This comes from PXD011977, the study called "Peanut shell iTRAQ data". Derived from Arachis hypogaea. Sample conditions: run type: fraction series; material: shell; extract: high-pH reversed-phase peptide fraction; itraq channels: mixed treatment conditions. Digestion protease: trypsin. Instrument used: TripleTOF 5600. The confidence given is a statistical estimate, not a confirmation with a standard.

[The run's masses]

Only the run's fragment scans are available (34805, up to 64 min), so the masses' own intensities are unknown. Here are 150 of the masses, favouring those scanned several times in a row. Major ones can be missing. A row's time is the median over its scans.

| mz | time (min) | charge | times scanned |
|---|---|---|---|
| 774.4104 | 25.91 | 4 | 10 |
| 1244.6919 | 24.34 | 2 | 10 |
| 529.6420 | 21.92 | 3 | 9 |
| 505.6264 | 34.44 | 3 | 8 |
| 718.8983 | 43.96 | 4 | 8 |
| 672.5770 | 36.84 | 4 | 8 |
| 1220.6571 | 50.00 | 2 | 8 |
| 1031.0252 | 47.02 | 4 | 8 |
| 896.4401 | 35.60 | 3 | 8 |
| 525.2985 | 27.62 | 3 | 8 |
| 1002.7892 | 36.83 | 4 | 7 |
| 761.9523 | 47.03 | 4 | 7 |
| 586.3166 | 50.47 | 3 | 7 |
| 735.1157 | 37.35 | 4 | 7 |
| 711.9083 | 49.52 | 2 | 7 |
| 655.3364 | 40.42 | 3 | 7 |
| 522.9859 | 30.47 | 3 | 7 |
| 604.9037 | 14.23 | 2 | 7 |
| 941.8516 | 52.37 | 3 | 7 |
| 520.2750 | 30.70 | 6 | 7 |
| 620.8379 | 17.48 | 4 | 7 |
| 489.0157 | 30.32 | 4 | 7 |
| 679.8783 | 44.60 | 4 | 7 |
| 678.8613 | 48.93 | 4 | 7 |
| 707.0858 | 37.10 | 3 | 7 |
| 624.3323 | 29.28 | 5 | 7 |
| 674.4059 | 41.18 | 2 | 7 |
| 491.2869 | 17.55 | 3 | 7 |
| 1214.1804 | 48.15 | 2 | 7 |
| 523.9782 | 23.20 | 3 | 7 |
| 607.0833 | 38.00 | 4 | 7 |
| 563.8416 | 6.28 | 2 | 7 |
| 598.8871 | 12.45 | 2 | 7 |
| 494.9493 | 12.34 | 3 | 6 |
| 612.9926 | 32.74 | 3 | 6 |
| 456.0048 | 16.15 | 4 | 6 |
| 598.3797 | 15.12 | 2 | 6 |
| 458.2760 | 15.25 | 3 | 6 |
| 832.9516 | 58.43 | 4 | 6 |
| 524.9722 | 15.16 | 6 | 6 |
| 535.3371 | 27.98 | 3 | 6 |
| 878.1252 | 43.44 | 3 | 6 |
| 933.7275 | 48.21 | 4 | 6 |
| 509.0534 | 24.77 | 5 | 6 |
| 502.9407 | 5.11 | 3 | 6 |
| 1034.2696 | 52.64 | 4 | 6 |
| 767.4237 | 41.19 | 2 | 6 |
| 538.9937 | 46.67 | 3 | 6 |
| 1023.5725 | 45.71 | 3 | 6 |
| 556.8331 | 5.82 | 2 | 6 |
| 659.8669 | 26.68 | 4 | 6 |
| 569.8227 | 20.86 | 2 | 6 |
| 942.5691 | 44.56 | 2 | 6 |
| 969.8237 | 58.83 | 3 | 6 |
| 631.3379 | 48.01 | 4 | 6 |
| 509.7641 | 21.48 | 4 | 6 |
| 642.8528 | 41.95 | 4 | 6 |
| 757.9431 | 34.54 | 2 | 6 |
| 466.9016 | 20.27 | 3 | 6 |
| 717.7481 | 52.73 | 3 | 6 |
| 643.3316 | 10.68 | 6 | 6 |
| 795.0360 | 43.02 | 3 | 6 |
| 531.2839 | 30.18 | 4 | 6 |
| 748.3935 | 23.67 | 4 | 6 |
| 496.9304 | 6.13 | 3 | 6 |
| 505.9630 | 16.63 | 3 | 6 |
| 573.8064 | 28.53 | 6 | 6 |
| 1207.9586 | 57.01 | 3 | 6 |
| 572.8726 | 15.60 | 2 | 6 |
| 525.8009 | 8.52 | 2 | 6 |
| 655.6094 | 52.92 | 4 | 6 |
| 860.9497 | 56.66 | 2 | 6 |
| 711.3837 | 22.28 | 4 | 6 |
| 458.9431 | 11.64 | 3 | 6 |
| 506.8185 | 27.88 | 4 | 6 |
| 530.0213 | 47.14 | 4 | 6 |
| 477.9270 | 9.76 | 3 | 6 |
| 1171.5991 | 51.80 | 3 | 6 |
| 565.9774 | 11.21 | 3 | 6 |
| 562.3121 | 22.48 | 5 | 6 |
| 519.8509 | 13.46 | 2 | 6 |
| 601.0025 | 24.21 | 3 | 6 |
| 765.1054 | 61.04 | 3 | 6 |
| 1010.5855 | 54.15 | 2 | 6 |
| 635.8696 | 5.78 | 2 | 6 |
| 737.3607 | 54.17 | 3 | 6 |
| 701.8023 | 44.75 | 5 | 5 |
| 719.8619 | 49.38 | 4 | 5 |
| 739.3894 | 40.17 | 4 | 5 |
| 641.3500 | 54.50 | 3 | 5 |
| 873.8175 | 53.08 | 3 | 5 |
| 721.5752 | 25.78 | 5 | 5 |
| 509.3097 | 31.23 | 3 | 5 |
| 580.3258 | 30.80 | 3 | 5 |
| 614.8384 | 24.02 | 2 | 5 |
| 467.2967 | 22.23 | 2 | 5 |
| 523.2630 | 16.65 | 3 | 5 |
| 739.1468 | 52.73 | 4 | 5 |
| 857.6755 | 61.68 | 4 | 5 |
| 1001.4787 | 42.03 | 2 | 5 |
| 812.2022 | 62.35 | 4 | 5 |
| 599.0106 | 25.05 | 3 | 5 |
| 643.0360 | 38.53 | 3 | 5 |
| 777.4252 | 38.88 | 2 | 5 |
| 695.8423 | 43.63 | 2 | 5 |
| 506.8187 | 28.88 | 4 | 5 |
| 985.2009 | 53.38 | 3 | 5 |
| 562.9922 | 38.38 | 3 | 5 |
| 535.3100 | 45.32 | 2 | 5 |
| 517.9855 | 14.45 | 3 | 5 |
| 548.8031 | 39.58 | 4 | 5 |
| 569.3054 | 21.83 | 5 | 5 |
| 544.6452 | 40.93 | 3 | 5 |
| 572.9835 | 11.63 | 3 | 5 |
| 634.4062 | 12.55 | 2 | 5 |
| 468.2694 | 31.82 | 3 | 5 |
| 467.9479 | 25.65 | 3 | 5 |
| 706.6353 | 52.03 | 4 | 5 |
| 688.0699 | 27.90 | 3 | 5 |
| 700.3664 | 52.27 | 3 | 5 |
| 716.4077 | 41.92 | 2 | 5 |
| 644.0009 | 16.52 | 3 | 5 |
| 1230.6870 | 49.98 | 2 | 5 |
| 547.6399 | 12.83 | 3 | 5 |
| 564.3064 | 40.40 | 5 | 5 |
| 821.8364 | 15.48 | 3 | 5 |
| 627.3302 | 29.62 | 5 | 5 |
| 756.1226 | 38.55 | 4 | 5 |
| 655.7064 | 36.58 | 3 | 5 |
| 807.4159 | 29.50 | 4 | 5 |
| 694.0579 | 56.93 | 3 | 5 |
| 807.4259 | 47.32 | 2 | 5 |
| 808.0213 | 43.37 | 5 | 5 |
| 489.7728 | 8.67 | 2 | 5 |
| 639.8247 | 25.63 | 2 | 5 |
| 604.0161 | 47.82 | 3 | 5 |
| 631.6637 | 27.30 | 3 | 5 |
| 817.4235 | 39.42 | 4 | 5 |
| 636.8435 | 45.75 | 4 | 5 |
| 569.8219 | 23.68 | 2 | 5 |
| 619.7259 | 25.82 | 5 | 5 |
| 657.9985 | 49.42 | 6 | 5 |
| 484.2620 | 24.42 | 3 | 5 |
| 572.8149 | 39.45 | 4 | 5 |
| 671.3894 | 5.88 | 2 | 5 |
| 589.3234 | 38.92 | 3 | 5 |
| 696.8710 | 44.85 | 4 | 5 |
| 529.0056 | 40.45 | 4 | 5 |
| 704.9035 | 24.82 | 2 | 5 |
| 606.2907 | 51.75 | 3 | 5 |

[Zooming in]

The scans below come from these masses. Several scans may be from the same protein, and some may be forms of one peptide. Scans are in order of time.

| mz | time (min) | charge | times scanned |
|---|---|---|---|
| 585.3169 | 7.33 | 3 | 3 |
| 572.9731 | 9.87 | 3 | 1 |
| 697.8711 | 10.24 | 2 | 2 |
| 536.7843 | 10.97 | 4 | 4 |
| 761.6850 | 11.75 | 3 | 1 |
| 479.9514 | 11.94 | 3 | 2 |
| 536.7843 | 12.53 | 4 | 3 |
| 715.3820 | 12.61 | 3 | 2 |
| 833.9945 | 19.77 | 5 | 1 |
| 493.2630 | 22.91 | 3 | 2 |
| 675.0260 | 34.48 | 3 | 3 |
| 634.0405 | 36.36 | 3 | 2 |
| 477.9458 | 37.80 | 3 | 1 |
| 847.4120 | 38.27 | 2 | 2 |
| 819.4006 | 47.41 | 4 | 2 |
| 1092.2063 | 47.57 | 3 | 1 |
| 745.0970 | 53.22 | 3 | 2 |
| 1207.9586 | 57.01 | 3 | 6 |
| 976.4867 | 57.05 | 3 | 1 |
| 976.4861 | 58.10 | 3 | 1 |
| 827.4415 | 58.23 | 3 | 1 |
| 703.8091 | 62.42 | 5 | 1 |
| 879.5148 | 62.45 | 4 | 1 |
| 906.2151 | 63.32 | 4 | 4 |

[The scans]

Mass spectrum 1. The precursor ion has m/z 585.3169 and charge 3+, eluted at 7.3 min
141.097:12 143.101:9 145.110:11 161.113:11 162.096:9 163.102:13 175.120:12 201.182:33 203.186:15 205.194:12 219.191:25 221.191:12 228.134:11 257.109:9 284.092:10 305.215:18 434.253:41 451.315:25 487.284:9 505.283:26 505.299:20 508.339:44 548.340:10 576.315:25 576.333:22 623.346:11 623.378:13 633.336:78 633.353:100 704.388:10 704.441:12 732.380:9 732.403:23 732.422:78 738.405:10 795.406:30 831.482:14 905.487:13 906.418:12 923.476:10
Best match: (itraq8)-EAAGVVQGDDGK(itraq8) (confidence 99%)
Marked peaks:
- 451.315: y(1)
- 508.339: y(2)
- 623.378: y(3)
- 738.405: y(4)
- 795.406: y(5)
- 923.476: y(6)
- 434.253: b(1)
- 505.299: b(2)
- 576.333: b(3)
- 633.353: b(4)
- 732.422: b(5)
- 831.482: b(6)
- 487.284: b(2)-H2O
- 548.340: a(3)
- 228.134: int VQ
- 305.215: whole tag

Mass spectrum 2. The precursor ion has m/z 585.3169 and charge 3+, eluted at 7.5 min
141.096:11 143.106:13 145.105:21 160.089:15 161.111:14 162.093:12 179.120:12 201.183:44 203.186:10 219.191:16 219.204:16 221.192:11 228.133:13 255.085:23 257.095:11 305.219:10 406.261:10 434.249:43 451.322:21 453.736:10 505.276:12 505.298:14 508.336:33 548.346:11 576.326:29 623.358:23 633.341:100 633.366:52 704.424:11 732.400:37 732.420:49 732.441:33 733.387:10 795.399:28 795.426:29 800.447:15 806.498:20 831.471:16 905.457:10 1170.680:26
Same precursor as scan 1 and at about the same time. The peaks in common include that scan's b(1), b(2), b(3), b(4), b(5), b(6), y(1) and y(2).
Best match: (itraq8)-EAAGVVQGDDGK(itraq8) (confidence 99%)
Marked peaks:
- 451.322: y(1)
- 508.336: y(2)
- 623.358: y(3)
- 795.426: y(5)
- 434.249: b(1)
- 505.298: b(2)
- 576.326: b(3)
- 633.341: b(4)
- 732.420: b(5)
- 831.471: b(6)
- 905.457: y(6)-H2O
- 453.736: y(6)-NH3(2+)
- 406.261: a(1)
- 704.424: a(5)
- 228.133: int VQ

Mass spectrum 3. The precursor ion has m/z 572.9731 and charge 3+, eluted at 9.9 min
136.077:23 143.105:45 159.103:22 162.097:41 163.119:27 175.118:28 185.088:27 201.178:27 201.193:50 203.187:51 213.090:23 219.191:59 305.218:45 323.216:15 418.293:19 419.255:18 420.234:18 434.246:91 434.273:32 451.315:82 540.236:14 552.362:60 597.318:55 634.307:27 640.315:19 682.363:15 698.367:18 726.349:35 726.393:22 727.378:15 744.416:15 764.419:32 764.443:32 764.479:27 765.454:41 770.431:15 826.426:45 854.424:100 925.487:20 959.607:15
Best match: (itraq8)-EYEQVPDTK(itraq8) (confidence 90%)
Marked peaks:
- 451.315: y(1)
- 552.362: y(2)
- 764.443: y(4)
- 597.318: b(2)
- 726.349: b(3)
- 854.424: b(4)
- 698.367: a(3)
- 826.426: a(4)
- 136.077: imm(Y)

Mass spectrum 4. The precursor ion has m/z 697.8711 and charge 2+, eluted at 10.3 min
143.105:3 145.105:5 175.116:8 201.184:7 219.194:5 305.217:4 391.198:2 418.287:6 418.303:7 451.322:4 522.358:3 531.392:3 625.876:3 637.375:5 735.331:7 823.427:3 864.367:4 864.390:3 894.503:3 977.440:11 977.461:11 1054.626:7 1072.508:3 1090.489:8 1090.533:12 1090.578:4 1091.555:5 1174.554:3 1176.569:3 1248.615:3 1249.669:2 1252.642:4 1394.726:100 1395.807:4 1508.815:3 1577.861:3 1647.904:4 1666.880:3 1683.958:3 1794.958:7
Best match: (itraq8)-LIESQETDR (confidence 85%)
Marked peaks:
- 175.116: y(1)
- 391.198: y(3)
- 735.331: y(6)
- 864.367: y(7)
- 977.461: y(8)
- 418.303: b(1)
- 531.392: b(2)
- 305.217: whole tag

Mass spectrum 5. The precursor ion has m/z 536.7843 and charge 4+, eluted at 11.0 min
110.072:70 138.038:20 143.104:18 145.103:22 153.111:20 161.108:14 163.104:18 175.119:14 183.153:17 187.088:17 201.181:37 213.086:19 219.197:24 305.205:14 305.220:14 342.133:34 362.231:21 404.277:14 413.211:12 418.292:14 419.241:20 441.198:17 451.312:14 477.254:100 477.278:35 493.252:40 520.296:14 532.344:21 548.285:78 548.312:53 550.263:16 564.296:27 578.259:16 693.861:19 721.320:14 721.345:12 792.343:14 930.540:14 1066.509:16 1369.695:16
Best match: unidentified

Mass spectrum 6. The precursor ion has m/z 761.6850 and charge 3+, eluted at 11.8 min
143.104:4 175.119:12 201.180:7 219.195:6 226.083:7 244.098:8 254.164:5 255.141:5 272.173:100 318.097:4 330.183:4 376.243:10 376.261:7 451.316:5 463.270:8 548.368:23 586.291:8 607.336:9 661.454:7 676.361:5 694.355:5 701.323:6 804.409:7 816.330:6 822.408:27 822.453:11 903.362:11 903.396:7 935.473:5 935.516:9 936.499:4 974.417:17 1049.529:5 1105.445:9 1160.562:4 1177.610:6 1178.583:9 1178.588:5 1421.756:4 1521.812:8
Best match: (itraq8)-ASGSSQLNEMASDDAQDPR (confidence 99%)
Marked peaks:
- 175.119: y(1)
- 272.173: y(2)
- 586.291: y(5)
- 701.323: y(6)
- 903.396: y(8)
- 974.417: y(9)
- 1105.445: y(10)
- 376.243: b(1)
- 607.336: b(4)
- 694.355: b(5)
- 935.516: b(7)
- 1178.588: b(9)
- 255.141: y(2)-NH3
- 676.361: b(5)-H2O
- 804.409: b(6)-H2O
- 1160.562: b(9)-H2O

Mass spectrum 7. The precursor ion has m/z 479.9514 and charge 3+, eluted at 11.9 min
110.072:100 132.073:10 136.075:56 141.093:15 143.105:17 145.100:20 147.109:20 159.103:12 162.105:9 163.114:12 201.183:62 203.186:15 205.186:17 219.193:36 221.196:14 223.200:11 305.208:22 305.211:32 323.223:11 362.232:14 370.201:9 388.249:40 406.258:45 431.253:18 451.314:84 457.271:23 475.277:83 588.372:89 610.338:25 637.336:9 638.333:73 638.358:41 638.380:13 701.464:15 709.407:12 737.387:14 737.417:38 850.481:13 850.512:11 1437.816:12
Best match: (itraq8)-TS(-h2o)YVLHK(itraq8) (confidence 70%); or (itraq8)-T(-h2o)SYVLHK(itraq8) (confidence 20%)
The fragments leave the site open.
Marked peaks, taking the likeliest candidate:
- 451.314: y(1)
- 588.372: y(2)
- 701.464: y(3)
- 406.258: b(1)
- 475.277: b(2)
- 638.333: b(3)
- 737.417: b(4)
- 850.512: b(5)
- 457.271: b(2)-H2O
- 610.338: a(3)
- 110.072: imm(H)
- 136.075: imm(Y)
- 305.211: whole tag

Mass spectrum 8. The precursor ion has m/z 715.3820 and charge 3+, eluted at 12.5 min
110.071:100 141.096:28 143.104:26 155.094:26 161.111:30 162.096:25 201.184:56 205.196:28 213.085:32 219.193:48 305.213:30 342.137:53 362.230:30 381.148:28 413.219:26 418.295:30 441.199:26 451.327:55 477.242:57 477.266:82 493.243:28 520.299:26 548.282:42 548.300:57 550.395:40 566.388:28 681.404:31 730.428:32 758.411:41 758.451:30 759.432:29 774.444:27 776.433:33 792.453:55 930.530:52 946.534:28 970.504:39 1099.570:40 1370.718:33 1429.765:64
Best match: (itraq8)-GDAPLPDEVH(ox)QDVK(itraq8) (confidence 35%)
Marked peaks:
- 451.327: y(1)
- 550.395: y(2)
- 946.534: y(5)
- 362.230: b(1)
- 477.266: b(2)
- 548.300: b(3)
- 758.451: b(5)
- 970.504: b(7)
- 1099.570: b(8)
- 776.433: y(4)-NH3
- 520.299: a(3)
- 441.199: int PDEV
- 110.071: imm(H)
- 305.213: whole tag

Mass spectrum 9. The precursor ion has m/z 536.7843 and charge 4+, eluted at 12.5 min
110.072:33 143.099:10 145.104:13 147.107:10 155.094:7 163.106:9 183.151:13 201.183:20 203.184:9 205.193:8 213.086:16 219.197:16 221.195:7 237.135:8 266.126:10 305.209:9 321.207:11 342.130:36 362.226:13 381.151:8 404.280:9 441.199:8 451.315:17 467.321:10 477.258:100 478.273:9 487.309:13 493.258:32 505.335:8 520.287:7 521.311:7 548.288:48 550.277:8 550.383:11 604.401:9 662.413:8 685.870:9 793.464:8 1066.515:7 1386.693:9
Best match: (itraq8)-GDAPLPDEVH(ox)QDVK(itraq8) (confidence 25%); or (itraq8)-GDAP(ox)LPDEVHQDVK(itraq8) (confidence 5%); or (itraq8)-GDAPLP(ox)DEVHQDVK(itraq8) (confidence 5%)
The fragments leave the site open.
Marked peaks, taking the likeliest candidate:
- 451.315: y(1)
- 550.383: y(2)
- 793.464: y(4)
- 1386.693: y(9)
- 362.226: b(1)
- 477.258: b(2)
- 548.288: b(3)
- 110.072: imm(H)
- 305.209: whole tag

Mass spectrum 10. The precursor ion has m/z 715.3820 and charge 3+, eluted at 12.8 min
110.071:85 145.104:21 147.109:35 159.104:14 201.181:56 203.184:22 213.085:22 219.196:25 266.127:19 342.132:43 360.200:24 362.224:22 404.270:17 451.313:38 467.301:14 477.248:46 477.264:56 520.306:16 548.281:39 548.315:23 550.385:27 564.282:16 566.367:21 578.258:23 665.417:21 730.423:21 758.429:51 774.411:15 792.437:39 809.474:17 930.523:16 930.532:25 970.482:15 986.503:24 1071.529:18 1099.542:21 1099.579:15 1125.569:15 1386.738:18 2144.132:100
Best match: (itraq8)-GDAPLP(ox)DEVHQDVK(itraq8) (confidence 35%)
Marked peaks:
- 451.313: y(1)
- 550.385: y(2)
- 665.417: y(3)
- 930.532: y(5)
- 1386.738: y(9)
- 477.264: b(2)
- 758.429: b(5)
- 986.503: b(7)
- 520.306: a(3)
- 2144.132: precursor
- 110.071: imm(H)

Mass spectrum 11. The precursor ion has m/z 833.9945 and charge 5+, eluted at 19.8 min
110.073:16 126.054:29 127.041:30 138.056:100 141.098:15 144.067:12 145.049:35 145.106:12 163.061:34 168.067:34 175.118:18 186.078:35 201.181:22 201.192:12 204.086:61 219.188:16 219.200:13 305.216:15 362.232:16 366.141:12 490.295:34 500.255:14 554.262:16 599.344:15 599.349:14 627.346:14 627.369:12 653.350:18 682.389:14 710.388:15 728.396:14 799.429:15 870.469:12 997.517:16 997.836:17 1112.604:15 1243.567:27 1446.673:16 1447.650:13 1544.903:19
Best match: not identified

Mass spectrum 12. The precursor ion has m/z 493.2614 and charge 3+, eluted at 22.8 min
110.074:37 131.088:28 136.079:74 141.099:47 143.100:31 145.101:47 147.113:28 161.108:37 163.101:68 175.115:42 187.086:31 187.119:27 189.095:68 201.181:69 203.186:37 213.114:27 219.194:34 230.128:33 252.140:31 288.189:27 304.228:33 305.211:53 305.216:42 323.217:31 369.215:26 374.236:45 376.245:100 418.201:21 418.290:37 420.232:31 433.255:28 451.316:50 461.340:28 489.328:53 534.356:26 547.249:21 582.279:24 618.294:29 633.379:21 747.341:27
Best match: (itraq8)-ALLEEAENER (confidence 99%)
Marked peaks:
- 418.201: y(3)
- 547.249: y(4)
- 618.294: y(5)
- 747.341: y(6)
- 376.245: b(1)
- 489.328: b(2)
- 461.340: a(2)
- 305.211: whole tag

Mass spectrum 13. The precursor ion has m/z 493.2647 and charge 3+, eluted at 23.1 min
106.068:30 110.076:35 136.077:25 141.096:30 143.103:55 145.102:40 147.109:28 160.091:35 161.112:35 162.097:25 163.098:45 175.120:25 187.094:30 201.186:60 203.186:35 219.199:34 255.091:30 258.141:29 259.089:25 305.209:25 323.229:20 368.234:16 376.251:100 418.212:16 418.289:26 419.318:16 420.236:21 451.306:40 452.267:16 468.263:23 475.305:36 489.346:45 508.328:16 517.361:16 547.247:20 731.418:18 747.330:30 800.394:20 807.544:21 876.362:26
The same precursor as scan 12 and at about the same time. The peaks in common include scan 12's b(1), y(3), y(4) and y(6).
Best match: (itraq8)-ALLEEAENER (confidence 98%)
Marked peaks:
- 175.120: y(1)
- 418.212: y(3)
- 547.247: y(4)
- 747.330: y(6)
- 876.362: y(7)
- 376.251: b(1)

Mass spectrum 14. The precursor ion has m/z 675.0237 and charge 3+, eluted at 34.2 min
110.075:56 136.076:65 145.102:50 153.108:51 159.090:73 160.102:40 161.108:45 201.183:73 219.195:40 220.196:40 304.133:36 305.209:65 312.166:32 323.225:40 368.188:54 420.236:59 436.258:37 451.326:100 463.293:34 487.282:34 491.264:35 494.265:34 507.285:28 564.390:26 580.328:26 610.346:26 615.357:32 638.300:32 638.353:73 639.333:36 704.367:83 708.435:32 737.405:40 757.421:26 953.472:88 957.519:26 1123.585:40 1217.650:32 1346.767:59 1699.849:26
Best match: (itraq8)-DAFVTDLGPVSVSAQGR (confidence 90%)
Marked peaks:
- 704.367: y(7)
- 957.519: y(10)
- 420.236: b(1)
- 491.264: b(2)
- 638.353: b(3)
- 737.405: b(4)
- 953.472: b(6)
- 1123.585: b(8)
- 610.346: a(3)
- 305.209: whole tag

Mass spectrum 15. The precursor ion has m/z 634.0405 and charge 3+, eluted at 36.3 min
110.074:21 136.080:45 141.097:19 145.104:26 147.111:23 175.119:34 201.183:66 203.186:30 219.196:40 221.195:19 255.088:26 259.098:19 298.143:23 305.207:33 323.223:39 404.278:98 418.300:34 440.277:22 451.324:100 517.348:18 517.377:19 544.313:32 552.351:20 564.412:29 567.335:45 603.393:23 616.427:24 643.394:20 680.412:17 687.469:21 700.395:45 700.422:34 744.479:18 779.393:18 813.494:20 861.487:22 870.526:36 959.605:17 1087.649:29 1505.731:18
Best match: (itraq8)-IVVAGAGSAGIGVLNAAR (confidence 99%)
Marked peaks:
- 175.119: y(1)
- 544.313: y(5)
- 643.394: y(6)
- 700.422: y(7)
- 813.494: y(8)
- 870.526: y(9)
- 418.300: b(1)
- 616.427: b(3)
- 687.469: b(4)
- 744.479: b(5)
- 1087.649: b(10)

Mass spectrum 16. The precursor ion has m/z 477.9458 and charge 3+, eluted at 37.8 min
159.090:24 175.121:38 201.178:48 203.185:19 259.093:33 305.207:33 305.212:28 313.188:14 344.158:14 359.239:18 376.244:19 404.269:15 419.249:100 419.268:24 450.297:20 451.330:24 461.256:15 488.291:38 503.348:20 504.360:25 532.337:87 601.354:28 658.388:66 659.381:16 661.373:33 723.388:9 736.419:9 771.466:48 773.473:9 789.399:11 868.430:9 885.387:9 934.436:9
Best match: (itraq8)-NIELGLEALR (confidence 99%)
Marked peaks:
- 175.121: y(1)
- 359.239: y(3)
- 488.291: y(4)
- 658.388: y(6)
- 771.466: y(7)
- 419.249: b(1)
- 532.337: b(2)
- 661.373: b(3)
- 305.212: whole tag

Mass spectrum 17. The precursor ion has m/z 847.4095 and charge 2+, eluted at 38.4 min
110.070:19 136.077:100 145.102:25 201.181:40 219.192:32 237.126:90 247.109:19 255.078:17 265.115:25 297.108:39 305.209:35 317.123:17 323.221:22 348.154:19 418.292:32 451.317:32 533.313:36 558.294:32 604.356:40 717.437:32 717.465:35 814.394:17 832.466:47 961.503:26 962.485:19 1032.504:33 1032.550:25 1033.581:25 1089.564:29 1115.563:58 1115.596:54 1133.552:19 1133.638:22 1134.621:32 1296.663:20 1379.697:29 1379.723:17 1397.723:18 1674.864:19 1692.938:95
Best match: (itraq8)-IDAIDEATYTYD (confidence 99%)
Marked peaks:
- 297.108: y(2)
- 418.292: b(1)
- 533.313: b(2)
- 604.356: b(3)
- 717.437: b(4)
- 832.466: b(5)
- 961.503: b(6)
- 1032.550: b(7)
- 1296.663: b(9)
- 1397.723: b(10)
- 1115.596: b(8)-H2O
- 1379.697: b(10)-H2O
- 136.077: imm(Y)
- 305.209: whole tag

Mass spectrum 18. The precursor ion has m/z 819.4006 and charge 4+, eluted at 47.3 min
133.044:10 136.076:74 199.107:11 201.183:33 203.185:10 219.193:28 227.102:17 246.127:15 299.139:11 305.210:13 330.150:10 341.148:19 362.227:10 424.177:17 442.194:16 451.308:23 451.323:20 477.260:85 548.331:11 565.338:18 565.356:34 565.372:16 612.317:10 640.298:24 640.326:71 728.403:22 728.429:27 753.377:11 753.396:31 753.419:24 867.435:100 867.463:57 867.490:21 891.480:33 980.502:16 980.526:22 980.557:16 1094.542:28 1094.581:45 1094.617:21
Best match: (itraq8)-GDYLNINPENTLC(cam)LSDMEYYNK(itraq8) (confidence 99%)
Marked peaks:
- 451.323: y(1)
- 565.356: y(2)
- 728.429: y(3)
- 891.480: y(4)
- 362.227: b(1)
- 477.260: b(2)
- 640.326: b(3)
- 753.419: b(4)
- 867.463: b(5)
- 980.526: b(6)
- 1094.581: b(7)
- 548.331: y(2)-NH3
- 199.107: int PE-CO
- 227.102: int PE
- 341.148: int NPE
- 442.194: int PENT
- 133.044: imm(C(cam))
- 136.076: imm(Y)

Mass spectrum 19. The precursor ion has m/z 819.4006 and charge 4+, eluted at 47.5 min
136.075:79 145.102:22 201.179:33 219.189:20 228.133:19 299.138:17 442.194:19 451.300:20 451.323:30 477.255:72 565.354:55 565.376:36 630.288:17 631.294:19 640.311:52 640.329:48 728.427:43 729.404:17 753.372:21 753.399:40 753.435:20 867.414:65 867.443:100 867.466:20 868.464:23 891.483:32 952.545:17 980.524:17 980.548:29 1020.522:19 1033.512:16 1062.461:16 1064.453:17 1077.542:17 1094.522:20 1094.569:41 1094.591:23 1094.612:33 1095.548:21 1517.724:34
Same precursor as scan 18 and at about the same time. Recurring here: that scan's b(2), b(3), b(6), b(7), y(1), y(2), y(3) and y(4).
Best match: (itraq8)-GDYLNINPENTLC(cam)LSDMEYYNK(itraq8) (confidence 99%)
Marked peaks:
- 451.323: y(1)
- 565.354: y(2)
- 728.427: y(3)
- 891.483: y(4)
- 1020.522: y(5)
- 477.255: b(2)
- 640.329: b(3)
- 753.399: b(4)
- 867.443: b(5)
- 980.524: b(6)
- 1094.569: b(7)
- 1077.542: b(7)-NH3
- 1517.724: b(11)-H2O
- 228.133: int LN
- 136.075: imm(Y)

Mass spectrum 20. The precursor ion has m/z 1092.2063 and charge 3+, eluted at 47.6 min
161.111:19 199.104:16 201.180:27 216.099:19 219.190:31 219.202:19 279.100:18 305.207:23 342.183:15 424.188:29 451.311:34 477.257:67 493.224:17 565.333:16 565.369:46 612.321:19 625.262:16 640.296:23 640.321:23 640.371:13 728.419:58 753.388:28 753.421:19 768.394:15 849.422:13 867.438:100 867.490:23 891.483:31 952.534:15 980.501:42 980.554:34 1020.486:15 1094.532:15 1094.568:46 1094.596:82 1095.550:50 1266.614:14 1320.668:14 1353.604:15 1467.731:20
The same neutral mass as scan 18, at another charge and at about the same time. Shared peaks include scan 18's b(2), b(3), b(4), b(7), y(1), y(2), y(3) and y(4).
Best match: (itraq8)-GDYLNINPENTLC(cam)LSDMEYYNK(itraq8) (confidence 99%)
Marked peaks:
- 451.311: y(1)
- 565.369: y(2)
- 728.419: y(3)
- 891.483: y(4)
- 1266.614: y(7)
- 1353.604: y(8)
- 477.257: b(2)
- 640.321: b(3)
- 753.421: b(4)
- 867.438: b(5)
- 980.554: b(6)
- 1094.568: b(7)
- 1320.668: b(9)
- 849.422: b(5)-H2O
- 612.321: a(3)
- 952.534: a(6)

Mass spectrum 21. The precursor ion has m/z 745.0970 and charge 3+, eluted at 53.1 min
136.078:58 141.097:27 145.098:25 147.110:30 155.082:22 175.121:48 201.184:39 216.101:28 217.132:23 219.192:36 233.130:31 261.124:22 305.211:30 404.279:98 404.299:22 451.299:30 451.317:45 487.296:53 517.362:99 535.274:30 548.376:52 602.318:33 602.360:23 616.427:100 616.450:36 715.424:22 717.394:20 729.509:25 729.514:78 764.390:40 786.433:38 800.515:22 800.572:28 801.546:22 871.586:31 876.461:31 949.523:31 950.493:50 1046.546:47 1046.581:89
Best match: (itraq8)-VLVLAATNTPYALDQAIR (confidence 99%)
Marked peaks:
- 175.121: y(1)
- 487.296: y(4)
- 602.318: y(5)
- 786.433: y(7)
- 949.523: y(8)
- 1046.546: y(9)
- 404.279: b(1)
- 517.362: b(2)
- 616.427: b(3)
- 729.514: b(4)
- 871.586: b(6)
- 261.124: int PY
- 136.078: imm(Y)
- 305.211: whole tag

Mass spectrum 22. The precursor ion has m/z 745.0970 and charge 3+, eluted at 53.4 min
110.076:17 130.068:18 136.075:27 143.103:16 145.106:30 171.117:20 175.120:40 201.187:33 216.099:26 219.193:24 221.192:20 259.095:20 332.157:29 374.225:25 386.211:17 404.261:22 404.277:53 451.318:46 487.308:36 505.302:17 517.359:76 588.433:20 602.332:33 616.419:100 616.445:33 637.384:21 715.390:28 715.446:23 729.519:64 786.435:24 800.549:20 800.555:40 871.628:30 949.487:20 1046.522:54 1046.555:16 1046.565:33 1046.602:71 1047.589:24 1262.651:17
Same precursor as scan 21 and at about the same time. The peaks in common include scan 21's b(1), b(2), b(4), y(1), y(4), y(5), y(7) and y(9).
Best match: (itraq8)-VLVLAATNTPYALDQAIR (confidence 99%)
Marked peaks:
- 175.120: y(1)
- 487.308: y(4)
- 602.332: y(5)
- 786.435: y(7)
- 1046.565: y(9)
- 404.277: b(1)
- 517.359: b(2)
- 616.445: b(3)
- 729.519: b(4)
- 800.555: b(5)
- 588.433: a(3)
- 136.075: imm(Y)

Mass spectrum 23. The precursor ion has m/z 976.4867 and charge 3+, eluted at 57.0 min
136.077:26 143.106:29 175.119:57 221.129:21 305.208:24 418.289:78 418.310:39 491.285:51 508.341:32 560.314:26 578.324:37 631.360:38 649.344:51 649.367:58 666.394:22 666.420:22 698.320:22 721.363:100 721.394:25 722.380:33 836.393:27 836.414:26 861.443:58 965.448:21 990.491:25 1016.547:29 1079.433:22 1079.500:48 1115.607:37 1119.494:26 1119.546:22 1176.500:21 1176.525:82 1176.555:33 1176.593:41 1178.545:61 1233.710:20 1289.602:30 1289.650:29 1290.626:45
Best match: (itraq8)-WSAPDEEGLVTFLVNEN(deam)GFNIDR (confidence 90%)
Marked peaks:
- 175.119: y(1)
- 721.363: y(6)
- 836.393: y(7)
- 965.448: y(8)
- 1178.545: y(10)
- 491.285: b(1)
- 578.324: b(2)
- 649.367: b(3)
- 861.443: b(5)
- 990.491: b(6)
- 1119.546: b(7)
- 1176.555: b(8)
- 1289.650: b(9)
- 560.314: b(2)-H2O
- 631.360: b(3)-H2O

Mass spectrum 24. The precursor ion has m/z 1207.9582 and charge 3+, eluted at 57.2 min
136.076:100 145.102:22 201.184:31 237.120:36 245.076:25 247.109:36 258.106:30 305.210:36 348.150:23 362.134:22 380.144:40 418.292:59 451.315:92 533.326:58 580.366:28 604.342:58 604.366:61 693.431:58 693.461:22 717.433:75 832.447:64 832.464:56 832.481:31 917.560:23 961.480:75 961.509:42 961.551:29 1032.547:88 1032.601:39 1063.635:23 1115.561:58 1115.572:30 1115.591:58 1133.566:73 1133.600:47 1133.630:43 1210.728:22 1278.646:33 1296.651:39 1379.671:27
Relative to scan 17, this peptide measures about 1928.05 Da heavier. Recurring here: scan 17's b(1), b(2), b(3), b(4), b(5), b(6), b(7) and b(9).
Best match: (itraq8)-IDAIDEATYTYDYTISGGTGFQEILEK(itraq8) (confidence 99%)
Marked peaks:
- 451.315: y(1)
- 580.366: y(2)
- 693.431: y(3)
- 1063.635: y(6)
- 418.292: b(1)
- 533.326: b(2)
- 604.366: b(3)
- 717.433: b(4)
- 832.464: b(5)
- 961.509: b(6)
- 1032.547: b(7)
- 1133.600: b(8)
- 1296.651: b(9)
- 917.560: y(5)-H2O
- 1115.591: b(8)-H2O
- 1278.646: b(9)-H2O
- 1379.671: b(10)-H2O
- 245.076: int DE
- 258.106: int QE
- 362.134: int TYD-H2O
- 380.144: int TYD
- 136.076: imm(Y)
- 305.210: whole tag

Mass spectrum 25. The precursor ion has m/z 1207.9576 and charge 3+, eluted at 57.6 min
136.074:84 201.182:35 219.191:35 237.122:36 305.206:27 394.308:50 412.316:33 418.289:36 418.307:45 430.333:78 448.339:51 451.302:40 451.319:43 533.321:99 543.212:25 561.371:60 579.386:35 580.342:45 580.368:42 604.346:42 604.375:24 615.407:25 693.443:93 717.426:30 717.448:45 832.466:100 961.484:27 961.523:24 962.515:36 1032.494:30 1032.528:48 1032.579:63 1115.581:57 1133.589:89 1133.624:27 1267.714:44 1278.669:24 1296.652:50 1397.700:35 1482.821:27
The same precursor as scan 24 and at about the same time. The peaks in common include scan 24's b(4), b(5), b(6), b(8), b(9), y(1), y(2) and y(3).
Best match: (itraq8)-IDAIDEATYTYDYTISGGTGFQEILEK(itraq8) (confidence 99%)
Marked peaks:
- 451.319: y(1)
- 580.368: y(2)
- 693.443: y(3)
- 1267.714: y(8)
- 1482.821: y(11)
- 418.289: b(1)
- 533.321: b(2)
- 717.448: b(4)
- 832.466: b(5)
- 961.523: b(6)
- 1133.589: b(8)
- 1296.652: b(9)
- 1397.700: b(10)
- 1115.581: b(8)-H2O
- 1278.669: b(9)-H2O
- 136.074: imm(Y)

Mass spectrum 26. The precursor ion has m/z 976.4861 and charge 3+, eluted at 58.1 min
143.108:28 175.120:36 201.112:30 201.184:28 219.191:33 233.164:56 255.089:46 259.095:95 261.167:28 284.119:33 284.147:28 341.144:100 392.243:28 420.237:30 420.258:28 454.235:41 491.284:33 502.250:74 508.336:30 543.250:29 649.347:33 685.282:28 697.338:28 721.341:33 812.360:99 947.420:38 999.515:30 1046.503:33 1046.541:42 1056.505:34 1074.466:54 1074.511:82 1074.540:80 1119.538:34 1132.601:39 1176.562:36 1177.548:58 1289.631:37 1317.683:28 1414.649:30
Best match: (itraq8)-WSAPDEEGLVTFLVNENGFNIDR with an M+1 precursor (confidence 80%)
Marked peaks:
- 175.120: y(1)
- 1177.548: y(10)
- 491.284: b(1)
- 1119.538: b(7)
- 1176.562: b(8)
- 1289.631: b(9)
- 947.420: y(8)-NH3

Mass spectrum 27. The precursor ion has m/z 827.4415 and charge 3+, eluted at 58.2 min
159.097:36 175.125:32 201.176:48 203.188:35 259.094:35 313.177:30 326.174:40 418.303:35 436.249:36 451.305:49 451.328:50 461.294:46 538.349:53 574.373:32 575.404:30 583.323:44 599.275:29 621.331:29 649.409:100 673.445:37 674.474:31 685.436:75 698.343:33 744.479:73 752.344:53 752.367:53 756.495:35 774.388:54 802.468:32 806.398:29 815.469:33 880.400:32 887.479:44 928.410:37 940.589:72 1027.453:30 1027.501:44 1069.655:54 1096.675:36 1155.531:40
Best match: (itraq8)-MFN(deam)DDVQGTAGVAIAGLLGAVR (confidence 90%)
Marked peaks:
- 685.436: y(7)
- 940.589: y(10)
- 1096.675: y(12)
- 436.249: b(1)
- 583.323: b(2)
- 698.343: b(3)
- 928.410: b(5)
- 1027.453: b(6)
- 1155.531: b(7)

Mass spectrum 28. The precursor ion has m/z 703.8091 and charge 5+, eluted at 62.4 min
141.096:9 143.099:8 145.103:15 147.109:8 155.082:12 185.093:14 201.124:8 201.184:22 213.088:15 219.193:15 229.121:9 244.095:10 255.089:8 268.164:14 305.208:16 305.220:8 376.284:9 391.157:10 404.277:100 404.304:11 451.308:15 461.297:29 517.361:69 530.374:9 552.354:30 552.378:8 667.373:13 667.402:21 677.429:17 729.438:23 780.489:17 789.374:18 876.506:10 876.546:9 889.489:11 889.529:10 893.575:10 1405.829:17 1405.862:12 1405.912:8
Best match: (itraq8)-VIPDFPK(itraq8)PGIMFQDITTLLLDTK(itraq8) (confidence 90%)
Marked peaks:
- 451.308: y(1)
- 552.354: y(2)
- 667.402: y(3)
- 780.489: y(4)
- 893.575: y(5)
- 404.277: b(1)
- 517.361: b(2)
- 729.438: b(4)
- 876.506: b(5)
- 1405.862: b(7)
- 876.546: y(5)-NH3
- 376.284: a(1)
- 155.082: int PG
- 213.088: int PD
- 268.164: int PGI
- 391.157: int FQD
- 677.429: int FPK(itraq8)

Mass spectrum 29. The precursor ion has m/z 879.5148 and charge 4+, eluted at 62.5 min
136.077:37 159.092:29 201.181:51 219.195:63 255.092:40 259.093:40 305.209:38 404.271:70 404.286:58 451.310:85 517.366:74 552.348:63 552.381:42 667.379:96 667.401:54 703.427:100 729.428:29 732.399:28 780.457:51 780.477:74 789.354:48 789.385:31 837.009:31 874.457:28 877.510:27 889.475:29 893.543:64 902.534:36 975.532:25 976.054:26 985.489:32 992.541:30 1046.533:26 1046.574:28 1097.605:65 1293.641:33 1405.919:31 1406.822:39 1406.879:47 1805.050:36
The same neutral mass as scan 28, at another charge and at about the same time. Recurring here: scan 28's b(1), b(2), b(4), y(1), y(3) and y(4).
Best match: (itraq8)-VIPDFPK(itraq8)PGIMFQDITTLLLDTK(itraq8) (confidence 99%)
Marked peaks:
- 451.310: y(1)
- 667.401: y(3)
- 780.477: y(4)
- 893.543: y(5)
- 404.286: b(1)
- 517.366: b(2)
- 729.428: b(4)
- 703.427: b(7)(2+)
- 837.009: b(10)(2+)
- 902.534: b(11)(2+)
- 976.054: b(12)(2+)
- 1097.605: b(14)(2+)
- 1046.574: y(16)-H2O(2+)
- 305.209: whole tag

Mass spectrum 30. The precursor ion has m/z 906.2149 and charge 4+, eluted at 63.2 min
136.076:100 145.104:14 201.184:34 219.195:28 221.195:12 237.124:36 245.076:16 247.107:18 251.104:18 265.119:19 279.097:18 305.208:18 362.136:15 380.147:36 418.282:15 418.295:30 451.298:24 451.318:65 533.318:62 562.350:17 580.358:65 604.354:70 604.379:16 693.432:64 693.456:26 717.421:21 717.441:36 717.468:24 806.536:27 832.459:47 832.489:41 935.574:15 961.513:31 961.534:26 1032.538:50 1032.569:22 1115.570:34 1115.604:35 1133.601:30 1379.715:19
Same neutral mass as scan 25, at another charge, but 6 min later. Recurring here: scan 25's b(2), b(4), b(5), b(6), b(8), y(1), y(2) and y(3).
Best match: (itraq8)-IDAIDEATYTYDYTISGGTGFQEILEK(itraq8) (confidence 99%)
Marked peaks:
- 451.318: y(1)
- 580.358: y(2)
- 693.456: y(3)
- 806.536: y(4)
- 935.574: y(5)
- 418.295: b(1)
- 533.318: b(2)
- 604.354: b(3)
- 717.441: b(4)
- 832.459: b(5)
- 961.513: b(6)
- 1032.538: b(7)
- 1133.601: b(8)
- 562.350: y(2)-H2O
- 1115.604: b(8)-H2O
- 1379.715: b(10)-H2O
- 237.124: int TY-CO
- 245.076: int DE
- 247.107: int TY-H2O
- 251.104: int YD-CO
- 265.119: int TY
- 279.097: int YD
- 362.136: int TYD-H2O
- 380.147: int TYD
- 136.076: imm(Y)

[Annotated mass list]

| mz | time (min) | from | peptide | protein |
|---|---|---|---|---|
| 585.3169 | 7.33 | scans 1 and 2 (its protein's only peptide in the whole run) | (itraq8)-EAAGVVQGDDGK(itraq8) | Agmatine deiminase (A0A445EJP7) (rests on one peptide) |
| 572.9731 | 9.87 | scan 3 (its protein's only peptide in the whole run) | (itraq8)-EYEQVPDTK(itraq8) | Benzyl alcohol O-benzoyltransferase (A0A444XZD6) (rests on one peptide) |
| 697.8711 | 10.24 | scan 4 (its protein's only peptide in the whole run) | (itraq8)-LIESQETDR | peptidylprolyl isomerase (A0A445BDL3) (rests on one peptide) |
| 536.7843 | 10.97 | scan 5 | unlabelled | - |
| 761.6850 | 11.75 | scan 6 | (itraq8)-ASGSSQLNEMASDDAQDPR | adenine phosphoribosyltransferase (A0A445BUM7) |
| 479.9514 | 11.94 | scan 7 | (itraq8)-TS(-h2o)YVLHK(itraq8) (site uncertain) | Ara h 8 allergen isoform (B0YIU5) |
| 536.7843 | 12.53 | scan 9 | (itraq8)-GDAPLPDEVH(ox)QDVK(itraq8) (only a guess) | Ara h 8 allergen isoform (B0YIU5), if the peptide is right |
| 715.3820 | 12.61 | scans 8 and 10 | (itraq8)-GDAPLP(ox)DEVHQDVK(itraq8) (only a guess) | Ara h 8 allergen isoform (B0YIU5), if the peptide is right |
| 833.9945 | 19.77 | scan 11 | unlabelled | - |
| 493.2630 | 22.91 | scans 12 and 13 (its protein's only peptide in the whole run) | (itraq8)-ALLEEAENER | Ubiquinol oxidase (A0A444WV84) (rests on one peptide) |
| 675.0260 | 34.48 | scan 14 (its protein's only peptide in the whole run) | (itraq8)-DAFVTDLGPVSVSAQGR | AP-3 complex subunit delta (A0A445DX80) (rests on one peptide) |
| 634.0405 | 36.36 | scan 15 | (itraq8)-IVVAGAGSAGIGVLNAAR | Malic enzyme (A0A445EIS2) |
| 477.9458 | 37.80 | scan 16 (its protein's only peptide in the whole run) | (itraq8)-NIELGLEALR | Anthranilate phosphoribosyltransferase (A0A444ZVD6) (rests on one peptide) |
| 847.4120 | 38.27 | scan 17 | (itraq8)-IDAIDEATYTYD | Ara h 8 allergen isoform (B0YIU5) |
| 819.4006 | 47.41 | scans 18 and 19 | (itraq8)-GDYLNINPENTLC(cam)LSDMEYYNK(itraq8) | Serine carboxypeptidase-like (A0A445EBW9) |
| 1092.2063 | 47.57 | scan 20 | (itraq8)-GDYLNINPENTLC(cam)LSDMEYYNK(itraq8) | Serine carboxypeptidase-like (A0A445EBW9) |
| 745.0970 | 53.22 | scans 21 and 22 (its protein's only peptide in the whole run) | (itraq8)-VLVLAATNTPYALDQAIR | Vesicle-fusing ATPase (A0A445E4Z5) (rests on one peptide) |
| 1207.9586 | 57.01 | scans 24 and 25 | (itraq8)-IDAIDEATYTYDYTISGGTGFQEILEK(itraq8) | Ara h 8 allergen isoform (B0YIU5) |
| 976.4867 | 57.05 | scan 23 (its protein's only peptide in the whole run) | (itraq8)-WSAPDEEGLVTFLVNEN(deam)GFNIDR | Flap endonuclease 1 (A0A6B9VA63) (rests on one peptide) |
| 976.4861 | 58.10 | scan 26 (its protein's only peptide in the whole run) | (itraq8)-WSAPDEEGLVTFLVNENGFNIDR with an M+1 precursor (uncertain) | Flap endonuclease 1 (A0A6B9VA63), if the peptide is right (rests on one peptide) |
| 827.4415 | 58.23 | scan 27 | (itraq8)-MFN(deam)DDVQGTAGVAIAGLLGAVR | Malic enzyme (A0A445EIS2) |
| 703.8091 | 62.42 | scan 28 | (itraq8)-VIPDFPK(itraq8)PGIMFQDITTLLLDTK(itraq8) | adenine phosphoribosyltransferase (A0A445BUM7) |
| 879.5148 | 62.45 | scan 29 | (itraq8)-VIPDFPK(itraq8)PGIMFQDITTLLLDTK(itraq8) | adenine phosphoribosyltransferase (A0A445BUM7) |
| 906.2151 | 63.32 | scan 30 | (itraq8)-IDAIDEATYTYDYTISGGTGFQEILEK(itraq8) | Ara h 8 allergen isoform (B0YIU5) |

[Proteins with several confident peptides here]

- Scans 6, 28 and 29: 2 peptides of adenine phosphoribosyltransferase (Ahy_A08g038914, A0A445BUM7). These scans cover residues 66-84 and 94-116 of its 256 residues.
- Scans 7, 17, 24, 25 and 30: 3 peptides of Ara h 8 allergen isoform (Ahy_Scaffold6g108211, B0YIU5). These scans cover residues 64-97 of its 153 residues. Scans 8, 9 and 10 may belong here too.
- Scans 15 and 27: 2 peptides of Malic enzyme (Ahy_A02g010012, A0A445EIS2). These scans cover residues 304-325 and 339-356 of its 622 residues.